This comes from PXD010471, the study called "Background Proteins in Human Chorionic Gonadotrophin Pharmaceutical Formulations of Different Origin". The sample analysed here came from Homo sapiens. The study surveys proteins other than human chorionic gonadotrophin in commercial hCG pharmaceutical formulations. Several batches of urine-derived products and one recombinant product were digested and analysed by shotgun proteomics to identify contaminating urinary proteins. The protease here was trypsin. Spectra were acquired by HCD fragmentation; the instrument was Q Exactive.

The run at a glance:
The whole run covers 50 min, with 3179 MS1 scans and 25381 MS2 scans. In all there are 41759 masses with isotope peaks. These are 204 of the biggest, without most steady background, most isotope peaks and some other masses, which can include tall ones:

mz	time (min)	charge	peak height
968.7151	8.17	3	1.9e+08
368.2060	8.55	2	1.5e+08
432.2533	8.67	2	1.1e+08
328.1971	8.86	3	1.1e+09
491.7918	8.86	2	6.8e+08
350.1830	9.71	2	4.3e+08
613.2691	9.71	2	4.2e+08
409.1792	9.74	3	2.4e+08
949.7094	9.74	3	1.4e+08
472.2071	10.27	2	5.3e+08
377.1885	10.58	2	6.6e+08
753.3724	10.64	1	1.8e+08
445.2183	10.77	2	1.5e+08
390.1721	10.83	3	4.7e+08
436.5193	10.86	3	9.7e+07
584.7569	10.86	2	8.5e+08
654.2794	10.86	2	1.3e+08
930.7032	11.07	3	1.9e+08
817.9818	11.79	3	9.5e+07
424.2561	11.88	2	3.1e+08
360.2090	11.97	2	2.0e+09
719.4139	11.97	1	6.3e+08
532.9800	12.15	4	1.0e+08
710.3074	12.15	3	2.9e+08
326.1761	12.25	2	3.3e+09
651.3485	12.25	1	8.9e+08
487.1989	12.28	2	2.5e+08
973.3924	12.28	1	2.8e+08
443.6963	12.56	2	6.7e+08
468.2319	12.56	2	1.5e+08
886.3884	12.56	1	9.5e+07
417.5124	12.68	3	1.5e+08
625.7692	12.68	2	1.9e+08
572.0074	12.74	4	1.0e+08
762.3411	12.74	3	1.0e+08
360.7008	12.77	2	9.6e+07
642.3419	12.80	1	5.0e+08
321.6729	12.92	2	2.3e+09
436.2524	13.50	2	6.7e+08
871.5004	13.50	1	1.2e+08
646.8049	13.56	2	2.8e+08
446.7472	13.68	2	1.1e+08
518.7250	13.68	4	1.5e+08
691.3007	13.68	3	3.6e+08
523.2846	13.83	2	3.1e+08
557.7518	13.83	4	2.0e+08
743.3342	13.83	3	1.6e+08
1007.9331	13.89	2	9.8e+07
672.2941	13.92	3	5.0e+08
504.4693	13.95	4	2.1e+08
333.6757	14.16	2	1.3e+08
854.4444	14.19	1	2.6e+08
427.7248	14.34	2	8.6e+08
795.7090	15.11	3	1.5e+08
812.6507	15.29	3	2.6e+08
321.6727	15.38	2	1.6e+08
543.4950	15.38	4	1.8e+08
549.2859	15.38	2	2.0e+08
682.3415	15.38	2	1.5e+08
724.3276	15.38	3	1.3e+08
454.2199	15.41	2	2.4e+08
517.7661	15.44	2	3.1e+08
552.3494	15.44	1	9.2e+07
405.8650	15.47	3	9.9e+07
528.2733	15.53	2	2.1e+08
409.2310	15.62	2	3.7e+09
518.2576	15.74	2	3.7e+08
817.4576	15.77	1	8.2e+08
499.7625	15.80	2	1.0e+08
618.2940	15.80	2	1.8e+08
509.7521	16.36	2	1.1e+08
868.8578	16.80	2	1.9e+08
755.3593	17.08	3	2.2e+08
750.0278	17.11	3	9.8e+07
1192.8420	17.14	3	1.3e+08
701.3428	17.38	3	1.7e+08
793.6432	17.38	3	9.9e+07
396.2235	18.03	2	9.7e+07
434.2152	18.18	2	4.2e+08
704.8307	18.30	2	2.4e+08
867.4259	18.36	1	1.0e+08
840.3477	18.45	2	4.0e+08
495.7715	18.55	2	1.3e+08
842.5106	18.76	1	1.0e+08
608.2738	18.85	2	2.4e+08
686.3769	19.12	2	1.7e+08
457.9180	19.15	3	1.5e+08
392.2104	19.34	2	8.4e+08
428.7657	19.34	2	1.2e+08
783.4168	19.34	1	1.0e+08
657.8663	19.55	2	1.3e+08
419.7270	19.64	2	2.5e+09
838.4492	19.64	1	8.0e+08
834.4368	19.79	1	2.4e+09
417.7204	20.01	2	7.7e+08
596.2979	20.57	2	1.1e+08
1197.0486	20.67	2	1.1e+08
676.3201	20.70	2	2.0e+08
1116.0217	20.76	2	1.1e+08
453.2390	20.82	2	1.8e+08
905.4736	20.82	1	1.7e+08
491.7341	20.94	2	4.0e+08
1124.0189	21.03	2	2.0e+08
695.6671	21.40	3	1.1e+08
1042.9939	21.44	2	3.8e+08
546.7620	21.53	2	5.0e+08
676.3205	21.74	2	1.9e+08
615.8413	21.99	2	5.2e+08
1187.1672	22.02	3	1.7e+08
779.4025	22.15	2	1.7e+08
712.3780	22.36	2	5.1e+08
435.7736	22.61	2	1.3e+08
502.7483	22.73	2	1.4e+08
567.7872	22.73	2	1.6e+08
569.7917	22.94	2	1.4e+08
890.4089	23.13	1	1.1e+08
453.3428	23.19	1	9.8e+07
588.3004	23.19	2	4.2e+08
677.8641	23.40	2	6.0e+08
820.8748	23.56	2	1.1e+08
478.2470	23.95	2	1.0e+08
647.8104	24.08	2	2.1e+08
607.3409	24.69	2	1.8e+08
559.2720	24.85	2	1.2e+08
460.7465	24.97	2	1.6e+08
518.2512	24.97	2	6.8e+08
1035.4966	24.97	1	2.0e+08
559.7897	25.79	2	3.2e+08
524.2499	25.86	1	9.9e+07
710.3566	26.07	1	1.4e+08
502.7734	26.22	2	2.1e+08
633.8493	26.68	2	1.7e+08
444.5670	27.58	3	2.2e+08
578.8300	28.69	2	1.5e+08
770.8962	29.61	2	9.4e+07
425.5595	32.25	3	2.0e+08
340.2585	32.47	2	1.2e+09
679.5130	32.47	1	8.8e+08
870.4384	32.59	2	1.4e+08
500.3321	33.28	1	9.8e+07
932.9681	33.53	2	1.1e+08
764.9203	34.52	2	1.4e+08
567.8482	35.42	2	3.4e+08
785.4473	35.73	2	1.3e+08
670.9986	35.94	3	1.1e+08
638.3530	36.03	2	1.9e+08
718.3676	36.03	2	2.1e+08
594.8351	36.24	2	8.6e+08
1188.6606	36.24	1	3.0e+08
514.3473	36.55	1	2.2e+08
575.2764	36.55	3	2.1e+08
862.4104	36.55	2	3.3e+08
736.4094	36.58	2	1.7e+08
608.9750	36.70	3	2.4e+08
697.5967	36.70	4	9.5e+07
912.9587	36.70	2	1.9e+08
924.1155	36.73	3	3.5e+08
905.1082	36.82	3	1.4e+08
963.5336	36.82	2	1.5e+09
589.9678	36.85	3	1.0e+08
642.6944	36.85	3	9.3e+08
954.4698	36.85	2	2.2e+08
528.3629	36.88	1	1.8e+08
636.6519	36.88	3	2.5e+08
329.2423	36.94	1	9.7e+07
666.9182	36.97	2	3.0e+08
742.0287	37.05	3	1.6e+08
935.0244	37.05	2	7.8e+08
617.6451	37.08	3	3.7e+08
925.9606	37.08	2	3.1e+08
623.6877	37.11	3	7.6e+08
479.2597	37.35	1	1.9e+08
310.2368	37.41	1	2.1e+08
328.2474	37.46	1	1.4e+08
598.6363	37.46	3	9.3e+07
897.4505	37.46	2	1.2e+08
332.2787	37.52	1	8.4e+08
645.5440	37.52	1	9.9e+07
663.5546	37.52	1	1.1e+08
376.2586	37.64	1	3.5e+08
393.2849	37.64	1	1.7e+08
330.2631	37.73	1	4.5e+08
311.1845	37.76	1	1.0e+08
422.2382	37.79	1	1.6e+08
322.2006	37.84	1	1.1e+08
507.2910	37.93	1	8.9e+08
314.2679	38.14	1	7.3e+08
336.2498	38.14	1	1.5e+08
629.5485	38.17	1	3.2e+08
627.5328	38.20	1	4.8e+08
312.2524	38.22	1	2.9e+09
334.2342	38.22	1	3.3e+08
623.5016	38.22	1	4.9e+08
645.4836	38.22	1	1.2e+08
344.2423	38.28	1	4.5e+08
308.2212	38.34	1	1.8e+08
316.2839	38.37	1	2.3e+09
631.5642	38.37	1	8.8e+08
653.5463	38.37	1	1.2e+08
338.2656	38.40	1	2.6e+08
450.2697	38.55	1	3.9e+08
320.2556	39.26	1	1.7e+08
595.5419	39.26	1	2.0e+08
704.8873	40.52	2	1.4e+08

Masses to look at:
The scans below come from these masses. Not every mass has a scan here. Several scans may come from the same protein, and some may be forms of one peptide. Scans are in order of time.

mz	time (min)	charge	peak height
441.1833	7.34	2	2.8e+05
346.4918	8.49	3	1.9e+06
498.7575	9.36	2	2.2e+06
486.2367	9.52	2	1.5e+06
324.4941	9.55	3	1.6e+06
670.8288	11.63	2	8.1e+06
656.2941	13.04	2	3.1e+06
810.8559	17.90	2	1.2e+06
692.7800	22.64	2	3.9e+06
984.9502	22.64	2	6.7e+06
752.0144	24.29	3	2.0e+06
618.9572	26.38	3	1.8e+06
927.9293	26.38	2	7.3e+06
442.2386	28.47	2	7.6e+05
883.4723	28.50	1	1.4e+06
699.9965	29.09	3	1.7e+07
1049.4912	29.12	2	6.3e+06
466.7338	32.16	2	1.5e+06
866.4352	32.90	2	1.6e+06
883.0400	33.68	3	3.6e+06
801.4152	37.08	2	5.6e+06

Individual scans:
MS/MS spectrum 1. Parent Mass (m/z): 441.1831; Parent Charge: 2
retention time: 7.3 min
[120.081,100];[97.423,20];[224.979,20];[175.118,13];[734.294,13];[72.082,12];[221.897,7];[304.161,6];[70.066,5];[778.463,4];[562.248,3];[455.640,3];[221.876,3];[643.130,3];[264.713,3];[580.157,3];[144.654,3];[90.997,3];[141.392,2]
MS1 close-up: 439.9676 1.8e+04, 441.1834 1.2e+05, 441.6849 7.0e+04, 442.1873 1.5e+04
Fragment ions: 175.118 [y1], 304.161 [y2], 562.248 [y4], 734.294 [y6], 120.081 [Imm-F]
Peptide: FGDEEER (very high, 98%)

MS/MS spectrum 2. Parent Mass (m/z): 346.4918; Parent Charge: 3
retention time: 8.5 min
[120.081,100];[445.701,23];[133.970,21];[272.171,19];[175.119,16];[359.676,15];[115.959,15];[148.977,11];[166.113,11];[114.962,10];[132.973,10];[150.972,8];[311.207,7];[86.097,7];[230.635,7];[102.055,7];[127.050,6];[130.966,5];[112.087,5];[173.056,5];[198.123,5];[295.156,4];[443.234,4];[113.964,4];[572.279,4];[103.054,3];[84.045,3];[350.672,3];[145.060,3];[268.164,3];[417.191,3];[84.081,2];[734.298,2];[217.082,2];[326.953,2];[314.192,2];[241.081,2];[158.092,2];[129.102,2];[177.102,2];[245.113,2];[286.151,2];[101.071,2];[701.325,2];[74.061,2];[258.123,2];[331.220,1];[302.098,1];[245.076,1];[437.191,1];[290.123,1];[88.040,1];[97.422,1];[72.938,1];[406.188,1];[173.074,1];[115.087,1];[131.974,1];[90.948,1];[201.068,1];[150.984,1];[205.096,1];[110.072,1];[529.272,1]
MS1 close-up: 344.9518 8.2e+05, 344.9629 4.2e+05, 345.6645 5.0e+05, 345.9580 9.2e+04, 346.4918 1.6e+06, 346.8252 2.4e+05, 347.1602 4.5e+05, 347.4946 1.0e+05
Fragment ions: 175.119 [y1], 331.220 [y2], 166.113 [y2^2], 230.635 [y3^2], 295.156 [y4^2], 359.676 [y5^2], 417.191 [y6^2], 445.701 [y7^2], 205.096 [b2], 158.092 [y1-NH3], 314.192 [y2-NH3], 443.234 [y3-NH3], 572.279 [y4-NH3], 286.151 [y4-H2O^2], 701.325 [y5-NH3], 350.672 [y5-H2O^2], 437.191 [y7-NH3^2], 177.102 [a2], 145.060 [int(GD-CO)], 173.056 [int(GD)], 217.082 [int(DE-CO)], 245.076 [int(DE)], 302.098 [int(GDE)], 84.045 [Imm-E-H2O], 88.040 [Imm-D], 102.055 [Imm-E], 112.087 [Imm-R-NH3], 120.081 [Imm-F]
Peptide: FGDEEERR (very high, 99%)

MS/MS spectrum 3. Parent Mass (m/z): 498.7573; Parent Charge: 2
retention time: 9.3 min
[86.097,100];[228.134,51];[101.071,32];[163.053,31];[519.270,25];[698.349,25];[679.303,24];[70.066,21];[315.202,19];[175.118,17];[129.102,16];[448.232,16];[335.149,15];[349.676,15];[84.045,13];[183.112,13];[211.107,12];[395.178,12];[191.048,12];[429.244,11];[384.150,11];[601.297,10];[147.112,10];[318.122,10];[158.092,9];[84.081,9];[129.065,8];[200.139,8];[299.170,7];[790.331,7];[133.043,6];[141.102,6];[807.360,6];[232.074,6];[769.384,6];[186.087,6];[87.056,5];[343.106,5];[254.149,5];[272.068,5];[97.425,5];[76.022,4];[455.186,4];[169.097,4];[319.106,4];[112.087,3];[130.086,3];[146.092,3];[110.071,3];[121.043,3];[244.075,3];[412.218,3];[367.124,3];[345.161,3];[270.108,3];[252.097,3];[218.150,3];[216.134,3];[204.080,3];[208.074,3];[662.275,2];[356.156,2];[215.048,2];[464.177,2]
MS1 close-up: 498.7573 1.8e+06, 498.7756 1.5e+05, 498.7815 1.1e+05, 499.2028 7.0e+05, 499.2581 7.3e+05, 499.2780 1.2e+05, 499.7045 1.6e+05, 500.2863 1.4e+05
Fragment ions: 147.112 [y1], 218.150 [y2], 315.202 [y3], 429.244 [y4], 601.297 [y6], 698.349 [y7], 349.676 [y7^2], 769.384 [y8], 228.134 [b2], 299.170 [b3], 129.102 [y1-H2O], 130.086 [y1-NH3], 412.218 [y4-NH3], 211.107 [b2-NH3], 200.139 [a2], 141.102 [int(AP-CO)], 158.092 [int(NA-CO)], 169.097 [int(AP)], 186.087 [int(NA)], 270.108 [int(PGD)], 384.150 [int(PGDN)], 70.066 [Imm-P], 84.081 [Imm-K-NH3], 86.097 [Imm-L/I], 87.056 [Imm-N]
Peptide: INAPGDNPAK (very high, 99%)

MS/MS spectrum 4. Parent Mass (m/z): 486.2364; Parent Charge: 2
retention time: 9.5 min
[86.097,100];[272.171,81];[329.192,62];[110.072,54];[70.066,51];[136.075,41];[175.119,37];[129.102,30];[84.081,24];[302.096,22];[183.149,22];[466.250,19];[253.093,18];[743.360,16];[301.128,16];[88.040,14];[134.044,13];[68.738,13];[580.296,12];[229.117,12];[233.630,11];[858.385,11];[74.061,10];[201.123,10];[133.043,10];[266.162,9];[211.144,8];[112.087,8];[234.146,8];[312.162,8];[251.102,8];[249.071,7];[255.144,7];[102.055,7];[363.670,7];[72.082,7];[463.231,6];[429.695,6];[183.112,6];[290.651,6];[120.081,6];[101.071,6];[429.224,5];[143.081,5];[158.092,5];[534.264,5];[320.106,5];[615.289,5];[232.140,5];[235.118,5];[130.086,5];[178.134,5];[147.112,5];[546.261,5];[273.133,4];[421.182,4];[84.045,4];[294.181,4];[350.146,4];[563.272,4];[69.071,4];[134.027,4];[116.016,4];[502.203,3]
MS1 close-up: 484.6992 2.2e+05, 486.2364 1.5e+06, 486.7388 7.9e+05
Fragment ions: 175.119 [y1], 232.140 [y2], 329.192 [y3], 466.250 [y4], 233.630 [y4^2], 580.296 [y5], 290.651 [y5^2], 743.360 [y6], 858.385 [y7], 429.695 [y7^2], 229.117 [b2], 158.092 [y1-NH3], 312.162 [y3-NH3], 563.272 [y5-NH3], 363.670 [y6-NH3^2], 421.182 [y7-NH3^2], 201.123 [a2], 235.118 [int(HP)], 70.066 [Imm-P], 86.097 [Imm-L/I], 88.040 [Imm-D], 110.072 [Imm-H], 112.087 [Imm-R-NH3], 136.075 [Imm-Y]
Peptide: IDYNHPGR (very high, 99%)

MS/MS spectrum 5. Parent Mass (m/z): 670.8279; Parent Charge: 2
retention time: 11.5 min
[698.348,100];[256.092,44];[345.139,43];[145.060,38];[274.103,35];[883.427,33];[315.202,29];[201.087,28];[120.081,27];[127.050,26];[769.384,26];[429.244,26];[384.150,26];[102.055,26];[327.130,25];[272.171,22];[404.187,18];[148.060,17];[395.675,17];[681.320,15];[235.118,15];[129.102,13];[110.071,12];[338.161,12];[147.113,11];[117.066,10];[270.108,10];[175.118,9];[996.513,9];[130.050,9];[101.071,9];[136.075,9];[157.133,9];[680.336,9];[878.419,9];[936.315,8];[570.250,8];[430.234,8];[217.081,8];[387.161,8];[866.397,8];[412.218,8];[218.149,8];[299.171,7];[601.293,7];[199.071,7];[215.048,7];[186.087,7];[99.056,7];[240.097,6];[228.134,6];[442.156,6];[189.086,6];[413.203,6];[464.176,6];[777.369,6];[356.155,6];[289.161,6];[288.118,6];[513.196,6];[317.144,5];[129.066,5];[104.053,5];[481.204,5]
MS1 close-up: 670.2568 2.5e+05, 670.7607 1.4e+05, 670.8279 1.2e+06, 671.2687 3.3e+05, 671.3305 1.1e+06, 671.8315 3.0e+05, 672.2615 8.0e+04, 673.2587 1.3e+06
Compared with scan 3, this peptide measures about 344.14 Da heavier. Shared peaks include that scan's y1, y2, y3, y4, y6, y7 and y8.
Fragment ions: 147.113 [y1], 218.149 [y2], 315.202 [y3], 429.244 [y4], 601.293 [y6], 698.348 [y7], 769.384 [y8], 883.427 [y9], 996.513 [y10], 145.060 [b2], 274.103 [b3], 345.139 [b4], 129.102 [y1-H2O], 412.218 [y4-NH3], 680.336 [y7-H2O], 681.320 [y7-NH3], 866.397 [y9-NH3], 127.050 [b2-H2O], 256.092 [b3-H2O], 327.130 [b4-H2O], 117.066 [a2], 317.144 [a4], 186.087 [int(NA)], 189.086 [int(SE-CO)], 199.071 [int(SE-H2O)], 201.087 [int(EA)], 217.081 [int(SE)], 228.134 [int(IN)], 270.108 [int(PGD)], 288.118 [int(SEA)], 299.171 [int(AIN)], 384.150 [int(PGDN)], 481.204 [int(PGDNP)], 102.055 [Imm-E]
Peptide: GSEAINAPGDNPAK (very high, 99%)

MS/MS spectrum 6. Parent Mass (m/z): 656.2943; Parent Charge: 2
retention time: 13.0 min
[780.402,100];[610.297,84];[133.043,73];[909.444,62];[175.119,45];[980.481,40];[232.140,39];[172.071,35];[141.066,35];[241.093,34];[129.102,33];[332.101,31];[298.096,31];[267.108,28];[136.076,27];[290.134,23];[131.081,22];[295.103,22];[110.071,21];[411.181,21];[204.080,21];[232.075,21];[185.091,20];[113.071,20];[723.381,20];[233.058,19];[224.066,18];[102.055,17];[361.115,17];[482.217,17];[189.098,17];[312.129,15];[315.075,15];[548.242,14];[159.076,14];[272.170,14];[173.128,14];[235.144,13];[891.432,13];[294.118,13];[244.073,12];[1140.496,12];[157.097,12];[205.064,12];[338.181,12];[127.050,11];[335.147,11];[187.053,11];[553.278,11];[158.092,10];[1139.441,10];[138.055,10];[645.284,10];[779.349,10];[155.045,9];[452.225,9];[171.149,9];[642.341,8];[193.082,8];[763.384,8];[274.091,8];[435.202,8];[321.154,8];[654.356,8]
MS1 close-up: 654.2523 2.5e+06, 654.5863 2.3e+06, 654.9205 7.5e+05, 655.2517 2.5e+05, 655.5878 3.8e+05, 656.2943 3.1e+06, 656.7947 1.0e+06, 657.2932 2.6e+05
Fragment ions: 175.119 [y1], 338.181 [y2], 452.225 [y3], 553.278 [y4], 610.297 [y5], 723.381 [y6], 780.402 [y7], 909.444 [y8], 980.481 [y9], 1140.496 [y10], 172.071 [b2], 332.101 [b3], 158.092 [y1-NH3], 321.154 [y2-NH3], 435.202 [y3-NH3], 763.384 [y7-NH3], 891.432 [y8-H2O], 155.045 [b2-NH3], 315.075 [b3-NH3], 131.081 [int(GT-CO)], 141.066 [int(GT-H2O)], 159.076 [int(GT)], 204.080 [int(C[Carbamidomethyl]A-CO)], 232.075 [int(C[Carbamidomethyl]A)], 361.115 [int(C[Carbamidomethyl]AE)], 102.055 [Imm-E], 133.043 [Imm-C(cam)], 136.076 [Imm-Y]
Peptide: GNC[Carbamidomethyl]AEGLGTNYR (very high, 99%)

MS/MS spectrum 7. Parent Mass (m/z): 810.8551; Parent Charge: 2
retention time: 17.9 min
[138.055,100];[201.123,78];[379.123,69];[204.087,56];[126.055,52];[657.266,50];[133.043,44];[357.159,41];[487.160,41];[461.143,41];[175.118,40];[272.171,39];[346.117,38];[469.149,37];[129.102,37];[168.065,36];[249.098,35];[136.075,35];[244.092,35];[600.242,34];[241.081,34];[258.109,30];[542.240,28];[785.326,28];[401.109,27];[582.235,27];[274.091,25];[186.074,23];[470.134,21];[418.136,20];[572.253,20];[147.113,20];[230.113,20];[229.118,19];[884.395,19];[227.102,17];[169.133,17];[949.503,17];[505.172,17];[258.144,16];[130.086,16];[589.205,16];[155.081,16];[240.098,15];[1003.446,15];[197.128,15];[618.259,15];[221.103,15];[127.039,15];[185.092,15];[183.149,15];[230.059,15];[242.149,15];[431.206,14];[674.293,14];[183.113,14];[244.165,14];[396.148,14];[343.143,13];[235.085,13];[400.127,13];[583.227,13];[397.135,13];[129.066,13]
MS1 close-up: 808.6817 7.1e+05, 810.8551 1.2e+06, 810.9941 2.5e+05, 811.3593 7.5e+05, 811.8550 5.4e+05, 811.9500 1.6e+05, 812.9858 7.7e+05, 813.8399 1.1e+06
Fragment ions: 1003.446 [y9], 258.109 [b2], 418.136 [b3], 505.172 [b4], 618.259 [b5], 201.123 [y2-H2O], 240.098 [b2-H2O], 241.081 [b2-NH3], 400.127 [b3-H2O], 401.109 [b3-NH3], 487.160 [b4-H2O], 600.242 [b5-H2O], 230.113 [a2], 346.117 [int(C[Carbamidomethyl]GQ)], 357.159 [int(PVC[Carbamidomethyl])], 461.143 [int(C[Carbamidomethyl]GQD)], 542.240 [int(PVC[Carbamidomethyl]GQ)], 657.266 [int(PVC[Carbamidomethyl]GQD)], 133.043 [Imm-C(cam)]
Peptide: QEC[Carbamidomethyl]SIPVC[Carbamidomethyl]GQDQVT (moderate, 70%)

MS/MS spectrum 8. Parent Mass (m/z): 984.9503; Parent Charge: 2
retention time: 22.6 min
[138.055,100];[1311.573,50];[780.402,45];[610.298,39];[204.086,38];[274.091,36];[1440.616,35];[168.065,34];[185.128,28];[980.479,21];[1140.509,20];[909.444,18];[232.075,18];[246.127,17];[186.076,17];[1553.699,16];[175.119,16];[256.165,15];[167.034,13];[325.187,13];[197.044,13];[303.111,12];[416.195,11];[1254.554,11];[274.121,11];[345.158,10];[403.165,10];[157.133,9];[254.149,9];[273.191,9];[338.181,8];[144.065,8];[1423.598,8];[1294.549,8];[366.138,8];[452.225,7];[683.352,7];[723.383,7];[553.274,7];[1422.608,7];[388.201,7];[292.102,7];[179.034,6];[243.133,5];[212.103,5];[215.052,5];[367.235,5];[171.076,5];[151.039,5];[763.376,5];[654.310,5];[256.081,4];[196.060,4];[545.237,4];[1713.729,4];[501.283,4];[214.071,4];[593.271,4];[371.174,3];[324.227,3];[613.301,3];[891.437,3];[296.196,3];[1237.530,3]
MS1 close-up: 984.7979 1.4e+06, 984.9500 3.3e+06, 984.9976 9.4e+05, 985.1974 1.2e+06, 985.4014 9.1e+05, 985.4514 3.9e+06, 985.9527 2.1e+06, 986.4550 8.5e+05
Compared with scan 6, this peptide measures about 657.31 Da heavier. The peaks in common include scan 6's y3, y4, y5, y6, y7, y8, y9 and y10.
Fragment ions: 175.119 [y1], 338.181 [y2], 452.225 [y3], 553.274 [y4], 610.298 [y5], 723.383 [y6], 780.402 [y7], 909.444 [y8], 980.479 [y9], 1140.509 [y10], 1254.554 [y11], 1311.573 [y12], 1440.616 [y13], 1553.699 [y14], 1713.729 [y15], 185.128 [b2], 256.165 [b3], 416.195 [b4], 593.271 [y5-NH3], 763.376 [y7-NH3], 891.437 [y8-H2O], 1237.530 [y11-NH3], 1294.549 [y12-NH3], 1422.608 [y13-H2O], 1423.598 [y13-NH3], 157.133 [a2], 388.201 [a4], 232.075 [int(AC[Carbamidomethyl])], 243.133 [int(LE)], 246.127 [int(C[Carbamidomethyl]L-CO)], 274.121 [int(C[Carbamidomethyl]L)], 303.111 [int(AAC[Carbamidomethyl])], 345.158 [int(AC[Carbamidomethyl]L)], 403.165 [int(C[Carbamidomethyl]LE)]
Peptide: LAAC[Carbamidomethyl]LEGNC[Carbamidomethyl]AEGLGTNYR (very high, 99%)

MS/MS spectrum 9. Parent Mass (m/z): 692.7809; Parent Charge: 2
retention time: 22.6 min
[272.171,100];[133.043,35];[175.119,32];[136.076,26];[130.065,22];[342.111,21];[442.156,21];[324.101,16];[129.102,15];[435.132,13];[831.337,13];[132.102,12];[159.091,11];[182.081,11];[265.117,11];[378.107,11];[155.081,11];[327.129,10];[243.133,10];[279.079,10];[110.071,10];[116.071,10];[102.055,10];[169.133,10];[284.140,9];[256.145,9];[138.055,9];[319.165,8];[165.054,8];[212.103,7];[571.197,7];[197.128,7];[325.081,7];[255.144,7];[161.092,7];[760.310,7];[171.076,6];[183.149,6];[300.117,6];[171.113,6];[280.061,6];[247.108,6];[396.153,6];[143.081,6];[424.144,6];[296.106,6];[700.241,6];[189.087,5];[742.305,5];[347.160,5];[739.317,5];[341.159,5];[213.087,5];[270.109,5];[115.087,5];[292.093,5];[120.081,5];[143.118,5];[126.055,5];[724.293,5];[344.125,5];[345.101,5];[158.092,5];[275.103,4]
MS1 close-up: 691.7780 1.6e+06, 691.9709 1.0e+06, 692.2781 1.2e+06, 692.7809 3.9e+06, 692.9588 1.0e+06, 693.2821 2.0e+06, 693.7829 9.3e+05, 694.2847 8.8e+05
Fragment ions: 182.081 [y1], 342.111 [y2], 212.103 [b2], 327.129 [b3], 760.310 [b8], 324.101 [y2-H2O], 396.153 [b4-H2O], 742.305 [b8-H2O], 133.043 [Imm-C(cam)], 136.076 [Imm-Y], 159.091 [Imm-W]
Peptide: NPDSSTTGPWC[Carbamidomethyl]Y (high, 85%)

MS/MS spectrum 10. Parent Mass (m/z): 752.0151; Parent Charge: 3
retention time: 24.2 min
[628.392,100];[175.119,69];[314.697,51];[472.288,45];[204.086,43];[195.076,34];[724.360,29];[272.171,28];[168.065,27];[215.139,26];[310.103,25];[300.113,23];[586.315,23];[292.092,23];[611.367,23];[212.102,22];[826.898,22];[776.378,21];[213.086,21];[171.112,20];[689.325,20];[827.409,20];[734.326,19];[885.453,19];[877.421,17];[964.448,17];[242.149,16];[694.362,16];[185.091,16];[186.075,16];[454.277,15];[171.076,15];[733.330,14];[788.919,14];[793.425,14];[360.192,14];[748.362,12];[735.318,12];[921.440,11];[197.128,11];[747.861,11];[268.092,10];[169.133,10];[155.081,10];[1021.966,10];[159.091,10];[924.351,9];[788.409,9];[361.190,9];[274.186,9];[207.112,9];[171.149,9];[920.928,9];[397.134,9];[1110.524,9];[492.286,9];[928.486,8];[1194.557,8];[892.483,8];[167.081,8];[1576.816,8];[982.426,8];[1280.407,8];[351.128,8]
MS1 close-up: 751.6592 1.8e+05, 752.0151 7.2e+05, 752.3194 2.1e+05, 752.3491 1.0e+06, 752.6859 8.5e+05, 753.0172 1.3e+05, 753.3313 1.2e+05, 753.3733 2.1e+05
Fragment ions: 175.119 [y1], 628.392 [y5], 314.697 [y5^2], 747.861 [y12^2], 776.378 [y13^2], 826.898 [y14^2], 877.421 [y15^2], 920.928 [y16^2], 964.448 [y17^2], 1021.966 [y18^2], 212.102 [b2], 611.367 [y5-NH3], 928.486 [y8-NH3], 1194.557 [y10-NH3], 195.076 [b2-NH3], 310.103 [b3-NH3], 397.134 [b4-NH3], 454.277 [int(PTVR)], 159.091 [Imm-W], 748.362 [y12^2 M+1]
Peptide: NPDSSTTGPWCYTTDPTVRR (high, 90%)

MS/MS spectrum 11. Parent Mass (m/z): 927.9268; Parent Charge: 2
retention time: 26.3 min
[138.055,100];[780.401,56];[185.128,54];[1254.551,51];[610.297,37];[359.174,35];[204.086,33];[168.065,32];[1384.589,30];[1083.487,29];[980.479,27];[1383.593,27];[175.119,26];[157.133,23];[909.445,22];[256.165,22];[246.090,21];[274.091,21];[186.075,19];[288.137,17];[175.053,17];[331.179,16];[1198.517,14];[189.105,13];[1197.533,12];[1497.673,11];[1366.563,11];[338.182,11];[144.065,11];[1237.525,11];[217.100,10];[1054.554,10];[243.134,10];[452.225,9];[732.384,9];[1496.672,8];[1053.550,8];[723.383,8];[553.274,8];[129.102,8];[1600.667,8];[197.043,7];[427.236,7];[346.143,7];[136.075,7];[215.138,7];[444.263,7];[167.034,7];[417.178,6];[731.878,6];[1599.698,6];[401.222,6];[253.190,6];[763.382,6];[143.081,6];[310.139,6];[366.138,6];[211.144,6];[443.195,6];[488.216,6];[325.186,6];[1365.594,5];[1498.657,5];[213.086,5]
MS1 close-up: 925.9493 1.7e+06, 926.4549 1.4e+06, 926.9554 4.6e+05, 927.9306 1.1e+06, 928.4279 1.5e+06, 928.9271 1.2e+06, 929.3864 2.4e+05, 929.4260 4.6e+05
Against scan 8, the neutral mass is about 114.05 Da lighter. Shared peaks include scan 8's y2, y3, y4, y5, y6, y7, y8 and y9. Moved by the same mass: scan 8's y12 to 1197.533 (y11 here), y15 to 1599.698.
Fragment ions: 175.119 [y1], 338.182 [y2], 452.225 [y3], 553.274 [y4], 610.297 [y5], 723.383 [y6], 780.401 [y7], 909.445 [y8], 980.479 [y9], 1083.487 [y10], 1197.533 [y11], 1254.551 [y12], 1383.593 [y13], 1496.672 [y14], 1599.698 [y15], 185.128 [b2], 256.165 [b3], 359.174 [b4], 763.382 [y7-NH3], 1237.525 [y12-NH3], 1365.594 [y13-H2O], 1366.563 [y13-NH3], 157.133 [a2], 331.179 [a4], 143.081 [int(AA)], 175.053 [int(AC)], 189.105 [int(CL-CO)], 215.138 [int(LE-CO)], 217.100 [int(CL)], 243.134 [int(LE)], 246.090 [int(AAC)], 288.137 [int(ACL)], 346.143 [int(CLE)], 417.178 [int(ACLE)], 136.075 [Imm-Y], 1384.589 [y13 M+1], 1497.673 [y14 M+1]
Peptide: LAACLEGNCAEGLGTNYR (very high, 99%)

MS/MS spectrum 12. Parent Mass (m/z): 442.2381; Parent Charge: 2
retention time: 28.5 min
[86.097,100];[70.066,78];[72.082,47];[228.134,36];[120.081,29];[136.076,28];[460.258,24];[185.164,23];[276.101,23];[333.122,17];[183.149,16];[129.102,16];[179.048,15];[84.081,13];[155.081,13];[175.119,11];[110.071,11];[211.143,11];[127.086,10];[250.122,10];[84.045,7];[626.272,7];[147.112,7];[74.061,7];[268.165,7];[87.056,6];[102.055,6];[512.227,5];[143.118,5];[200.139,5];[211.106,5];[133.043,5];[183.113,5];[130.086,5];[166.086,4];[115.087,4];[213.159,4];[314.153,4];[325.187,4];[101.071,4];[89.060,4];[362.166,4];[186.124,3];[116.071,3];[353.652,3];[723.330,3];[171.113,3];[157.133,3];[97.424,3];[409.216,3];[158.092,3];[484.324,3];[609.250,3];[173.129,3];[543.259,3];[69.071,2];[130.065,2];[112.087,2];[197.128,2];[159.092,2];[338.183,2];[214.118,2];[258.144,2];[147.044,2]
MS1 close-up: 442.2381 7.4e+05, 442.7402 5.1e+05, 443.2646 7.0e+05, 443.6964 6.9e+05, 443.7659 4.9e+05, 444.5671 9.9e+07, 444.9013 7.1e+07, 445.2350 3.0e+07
Fragment ions: 179.048 [y1], 276.101 [y2], 333.122 [y3], 543.259 [y5], 228.134 [b2], 211.106 [b2-NH3], 200.139 [a2], 127.086 [int(GP-CO)], 143.118 [int(IG-CO)], 155.081 [int(GP)], 171.113 [int(IG)], 183.149 [int(IP-CO)], 211.143 [int(IP)], 268.165 [int(PIG)], 325.187 [int(NIP)], 70.066 [Imm-P], 86.097 [Imm-L/I], 87.056 [Imm-N], 133.043 [Imm-C(cam)]
Peptide: INIPIGPC[Carbamidomethyl] (very high, 98%)

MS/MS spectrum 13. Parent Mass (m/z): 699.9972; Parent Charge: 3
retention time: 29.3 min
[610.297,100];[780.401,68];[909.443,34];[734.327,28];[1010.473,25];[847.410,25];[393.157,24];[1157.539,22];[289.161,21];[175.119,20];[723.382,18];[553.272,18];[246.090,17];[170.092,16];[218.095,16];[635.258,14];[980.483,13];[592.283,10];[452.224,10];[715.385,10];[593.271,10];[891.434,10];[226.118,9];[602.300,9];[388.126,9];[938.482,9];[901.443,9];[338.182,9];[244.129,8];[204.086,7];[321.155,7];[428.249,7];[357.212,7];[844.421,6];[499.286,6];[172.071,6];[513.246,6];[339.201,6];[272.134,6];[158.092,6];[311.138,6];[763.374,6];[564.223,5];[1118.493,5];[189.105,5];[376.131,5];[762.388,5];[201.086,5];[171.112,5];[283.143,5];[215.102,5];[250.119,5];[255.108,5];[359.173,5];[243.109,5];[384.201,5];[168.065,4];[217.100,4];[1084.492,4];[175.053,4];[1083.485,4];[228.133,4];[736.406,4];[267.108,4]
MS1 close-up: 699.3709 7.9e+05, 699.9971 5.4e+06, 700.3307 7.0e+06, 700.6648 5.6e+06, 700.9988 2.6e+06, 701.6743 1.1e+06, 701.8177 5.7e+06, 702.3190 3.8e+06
Against scan 8, the neutral mass is about 129.08 Da heavier. Shared peaks include scan 8's y2, y3, y4, y5, y6, y7, y8 and y9.
Fragment ions: 175.119 [y1], 338.182 [y2], 452.224 [y3], 553.272 [y4], 610.297 [y5], 723.382 [y6], 780.401 [y7], 909.443 [y8], 980.483 [y9], 1083.485 [y10], 244.129 [b2], 357.212 [b3], 428.249 [b4], 499.286 [b5], 602.300 [b6], 715.385 [b7], 844.421 [b8], 901.443 [b9], 1118.493 [b11], 158.092 [y1-NH3], 321.155 [y2-NH3], 592.283 [y5-H2O], 593.271 [y5-NH3], 762.388 [y7-H2O], 763.374 [y7-NH3], 891.434 [y8-H2O], 226.118 [b2-H2O], 339.201 [b3-H2O], 171.112 [int(GL)], 172.071 [int(GN)], 175.053 [int(AC)], 189.105 [int(CL-CO)], 201.086 [int(AE)], 217.100 [int(CL)], 228.133 [int(GLG)], 246.090 [int(AAC)], 359.173 [int(LAAC)], 1084.492 [y10 M+1]
Peptide: DKLAACLEGNCAEGLGTNYR (very high, 99%)

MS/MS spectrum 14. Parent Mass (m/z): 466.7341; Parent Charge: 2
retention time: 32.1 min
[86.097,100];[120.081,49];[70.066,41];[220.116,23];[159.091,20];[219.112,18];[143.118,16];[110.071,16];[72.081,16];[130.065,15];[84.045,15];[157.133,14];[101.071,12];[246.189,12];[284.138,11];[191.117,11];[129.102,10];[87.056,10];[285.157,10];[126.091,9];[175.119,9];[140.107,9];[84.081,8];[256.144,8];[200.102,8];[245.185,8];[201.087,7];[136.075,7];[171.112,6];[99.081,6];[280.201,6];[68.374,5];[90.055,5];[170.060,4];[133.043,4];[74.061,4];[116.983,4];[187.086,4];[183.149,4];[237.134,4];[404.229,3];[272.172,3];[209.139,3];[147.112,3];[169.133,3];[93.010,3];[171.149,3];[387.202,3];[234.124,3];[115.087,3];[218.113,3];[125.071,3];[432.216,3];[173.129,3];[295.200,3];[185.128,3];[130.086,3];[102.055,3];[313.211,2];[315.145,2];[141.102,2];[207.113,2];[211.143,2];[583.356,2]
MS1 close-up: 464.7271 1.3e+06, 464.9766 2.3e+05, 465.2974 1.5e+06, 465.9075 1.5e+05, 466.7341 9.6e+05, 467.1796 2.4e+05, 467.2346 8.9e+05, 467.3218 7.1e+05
Fragment ions: 90.055 [y1], 218.113 [y2], 171.112 [b2], 285.157 [b3], 432.216 [b4], 200.102 [y2-H2O], 201.087 [y2-NH3], 143.118 [a2], 404.229 [a4], 256.144 [int(PW-CO)], 284.138 [int(PW)], 315.145 [int(WQ)], 70.066 [Imm-P], 84.045 [Imm-Q-NH3], 86.097 [Imm-L/I], 87.056 [Imm-N], 101.071 [Imm-Q], 120.081 [Imm-F], 159.091 [Imm-W]
Peptide: LGNFPWQA (low, 50%)

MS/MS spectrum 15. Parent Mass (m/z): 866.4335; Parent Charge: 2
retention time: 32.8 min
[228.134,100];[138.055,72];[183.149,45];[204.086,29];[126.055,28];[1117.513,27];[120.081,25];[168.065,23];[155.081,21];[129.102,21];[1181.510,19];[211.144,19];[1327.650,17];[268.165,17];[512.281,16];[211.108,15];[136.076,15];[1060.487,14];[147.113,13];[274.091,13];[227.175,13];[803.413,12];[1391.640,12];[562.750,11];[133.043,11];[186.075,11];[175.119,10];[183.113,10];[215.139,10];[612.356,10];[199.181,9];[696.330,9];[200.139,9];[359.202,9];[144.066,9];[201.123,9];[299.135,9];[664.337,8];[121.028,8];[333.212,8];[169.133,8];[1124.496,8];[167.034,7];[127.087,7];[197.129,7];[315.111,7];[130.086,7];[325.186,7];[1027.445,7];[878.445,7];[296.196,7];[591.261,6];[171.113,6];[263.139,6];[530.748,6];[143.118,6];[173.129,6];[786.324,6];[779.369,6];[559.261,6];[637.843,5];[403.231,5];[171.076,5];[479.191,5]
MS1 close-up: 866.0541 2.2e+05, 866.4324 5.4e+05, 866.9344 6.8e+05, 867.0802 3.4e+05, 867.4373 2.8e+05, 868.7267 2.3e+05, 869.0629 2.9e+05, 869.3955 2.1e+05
Against scan 12, the neutral mass is about 848.39 Da heavier. Recurring here: that scan's b2. Shifted by that mass: that scan's y1 to 1027.445 (y9 here), y2 to 1124.496 (y10 here), y3 to 1181.510 (y11 here), y5 to 1391.640 (y13 here).
Fragment ions: 147.113 [y1], 333.212 [y3], 1027.445 [y9], 1124.496 [y10], 562.750 [y10^2], 1181.510 [y11], 591.261 [y11^2], 1391.640 [y13], 696.330 [y13^2], 228.134 [b2], 129.102 [y1-H2O], 130.086 [y1-NH3], 803.413 [y8-CH4SO], 1060.487 [y10-CH4SO], 530.748 [y10-CH4SO^2], 1117.513 [y11-CH4SO], 559.261 [y11-CH4SO^2], 1327.650 [y13-CH4SO], 211.108 [b2-NH3], 200.139 [a2], 268.165 [int(PIG)], 315.111 [int(GPC[Carbamidomethyl])], 325.186 [int(NIP)], 133.043 [Imm-C(cam)]
Peptide: INIPIGPC[Carbamidomethyl]GGM[Oxidation]C[Carbamidomethyl]LSVK (high, 90%)

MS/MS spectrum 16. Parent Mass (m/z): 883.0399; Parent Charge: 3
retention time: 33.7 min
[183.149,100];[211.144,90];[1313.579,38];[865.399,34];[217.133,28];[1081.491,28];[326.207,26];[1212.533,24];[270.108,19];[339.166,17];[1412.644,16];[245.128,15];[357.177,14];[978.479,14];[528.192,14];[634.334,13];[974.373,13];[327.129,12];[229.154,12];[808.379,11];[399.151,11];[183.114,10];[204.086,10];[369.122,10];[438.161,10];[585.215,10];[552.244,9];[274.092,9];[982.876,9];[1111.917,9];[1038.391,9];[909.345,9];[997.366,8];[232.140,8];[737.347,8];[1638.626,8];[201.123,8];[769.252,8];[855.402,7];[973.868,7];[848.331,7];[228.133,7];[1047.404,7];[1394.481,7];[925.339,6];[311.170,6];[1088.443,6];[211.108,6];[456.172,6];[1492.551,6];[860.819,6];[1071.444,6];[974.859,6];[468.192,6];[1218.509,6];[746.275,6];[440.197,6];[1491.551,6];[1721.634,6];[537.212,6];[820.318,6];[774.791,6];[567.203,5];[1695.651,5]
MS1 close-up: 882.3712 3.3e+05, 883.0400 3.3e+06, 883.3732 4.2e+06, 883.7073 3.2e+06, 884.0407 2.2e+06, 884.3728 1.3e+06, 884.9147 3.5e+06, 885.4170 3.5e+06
Fragment ions: 229.154 [y2], 326.207 [y3], 855.402 [y8], 245.128 [b2], 1218.509 [b10], 1638.626 [b13], 1695.651 [b14], 848.331 [b14^2], 982.876 [b17^2], 1047.404 [b18^2], 1111.917 [b19^2], 211.144 [y2-H2O], 1491.551 [b12-H2O], 1492.551 [b12-NH3], 973.868 [b17-H2O^2], 974.373 [b17-NH3^2], 1038.391 [b18-H2O^2], 217.133 [a2], 270.108 [int(PGD)], 327.129 [int(GPGD)], 399.151 [int(PGDE)], 528.192 [int(PGDEE)], 552.244 [int(PPQND)]
Peptide: FPPQNDHNHMC[Carbamidomethyl]MEGPGDEEVPLP (high, 90%)

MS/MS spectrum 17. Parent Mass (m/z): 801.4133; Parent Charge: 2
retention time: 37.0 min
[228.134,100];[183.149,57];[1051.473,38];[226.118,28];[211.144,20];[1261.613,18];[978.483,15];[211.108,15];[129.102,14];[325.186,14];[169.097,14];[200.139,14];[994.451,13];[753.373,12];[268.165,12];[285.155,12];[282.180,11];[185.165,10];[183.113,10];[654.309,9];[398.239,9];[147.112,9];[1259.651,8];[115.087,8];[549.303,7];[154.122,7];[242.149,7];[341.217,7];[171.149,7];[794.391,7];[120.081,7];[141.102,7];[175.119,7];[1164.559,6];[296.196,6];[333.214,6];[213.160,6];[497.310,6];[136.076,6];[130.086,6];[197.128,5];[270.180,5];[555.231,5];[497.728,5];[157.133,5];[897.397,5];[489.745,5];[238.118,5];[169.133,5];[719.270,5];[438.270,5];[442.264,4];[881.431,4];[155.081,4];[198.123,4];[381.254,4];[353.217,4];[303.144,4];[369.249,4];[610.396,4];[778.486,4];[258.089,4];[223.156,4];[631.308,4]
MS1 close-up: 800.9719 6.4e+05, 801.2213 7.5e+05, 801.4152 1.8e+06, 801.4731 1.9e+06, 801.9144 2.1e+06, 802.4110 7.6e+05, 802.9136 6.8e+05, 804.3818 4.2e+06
Relative to scan 15, this peptide measures about 130.04 Da lighter. The peaks in common include scan 15's b2, y1 and y3. Moved by the same mass, divided by the ion's charge: that scan's y9 to 897.397, y10 to 994.451, y10^2 to 497.728, y11 to 1051.473, y13 to 1261.613.
Fragment ions: 147.112 [y1], 333.214 [y3], 549.303 [y5], 794.391 [y8], 897.397 [y9], 994.451 [y10], 497.728 [y10^2], 1051.473 [y11], 1164.559 [y12], 1261.613 [y13], 631.308 [y13^2], 228.134 [b2], 341.217 [b3], 438.270 [b4], 129.102 [y1-H2O], 130.086 [y1-NH3], 211.108 [b2-NH3], 200.139 [a2], 258.089 [int(GPC)], 268.165 [int(PIG)], 325.186 [int(NIP)]
Peptide: INIPIGPCGGMCLSVK (very high, 99%)

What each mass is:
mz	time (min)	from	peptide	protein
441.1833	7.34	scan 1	FGDEEER	FZD4
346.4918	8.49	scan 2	FGDEEERR	FZD4
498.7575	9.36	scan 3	INAPGDNPAK	C1RL
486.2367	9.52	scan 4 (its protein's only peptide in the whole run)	IDYNHPGR	CLMP (rests on one peptide)
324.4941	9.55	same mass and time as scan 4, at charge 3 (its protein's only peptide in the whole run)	IDYNHPGR	CLMP (rests on one peptide)
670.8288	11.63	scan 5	GSEAINAPGDNPAK	C1RL
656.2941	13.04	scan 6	GNC[Carbamidomethyl]AEGLGTNYR	F2
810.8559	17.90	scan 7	QEC[Carbamidomethyl]SIPVC[Carbamidomethyl]GQDQVT (uncertain)	F2, if the peptide is right
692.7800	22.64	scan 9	NPDSSTTGPWC[Carbamidomethyl]Y	F2
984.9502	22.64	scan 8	LAAC[Carbamidomethyl]LEGNC[Carbamidomethyl]AEGLGTNYR	F2
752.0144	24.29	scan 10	NPDSSTTGPWCYTTDPTVRR	F2
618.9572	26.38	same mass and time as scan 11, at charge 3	LAACLEGNCAEGLGTNYR	F2
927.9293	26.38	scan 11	LAACLEGNCAEGLGTNYR	F2
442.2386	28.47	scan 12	INIPIGPC[Carbamidomethyl]	FZD4
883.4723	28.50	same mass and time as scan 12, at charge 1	INIPIGPC[Carbamidomethyl]	FZD4
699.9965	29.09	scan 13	DKLAACLEGNCAEGLGTNYR	F2
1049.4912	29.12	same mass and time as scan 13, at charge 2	DKLAACLEGNCAEGLGTNYR	F2
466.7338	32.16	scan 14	LGNFPWQA (uncertain)	C1RL, if the peptide is right
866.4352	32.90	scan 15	INIPIGPC[Carbamidomethyl]GGM[Oxidation]C[Carbamidomethyl]LSVK	FZD4
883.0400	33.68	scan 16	FPPQNDHNHMC[Carbamidomethyl]MEGPGDEEVPLP	FZD4
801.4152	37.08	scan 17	INIPIGPCGGMCLSVK	FZD4

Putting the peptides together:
- Scans 1, 2, 12, 15, 16 and 17: 5 peptides of Frizzled-4 (FZD4, Q9ULV1). These scans cover residues 37-44, 110-125 and 148-170 of its 537 residues.
- Scans 3 and 5: 2 peptides of Complement C1r subcomponent-like protein (C1RL, Q9NZP8). These scans cover residues 177-190 of its 487 residues. Scan 14 may belong here too.
- Scans 6, 8, 9, 10, 11 and 13: 5 peptides of Prothrombin (F2, P00734). These scans cover residues 98-117 and 159-178 of its 622 residues. Scan 7 may belong here too.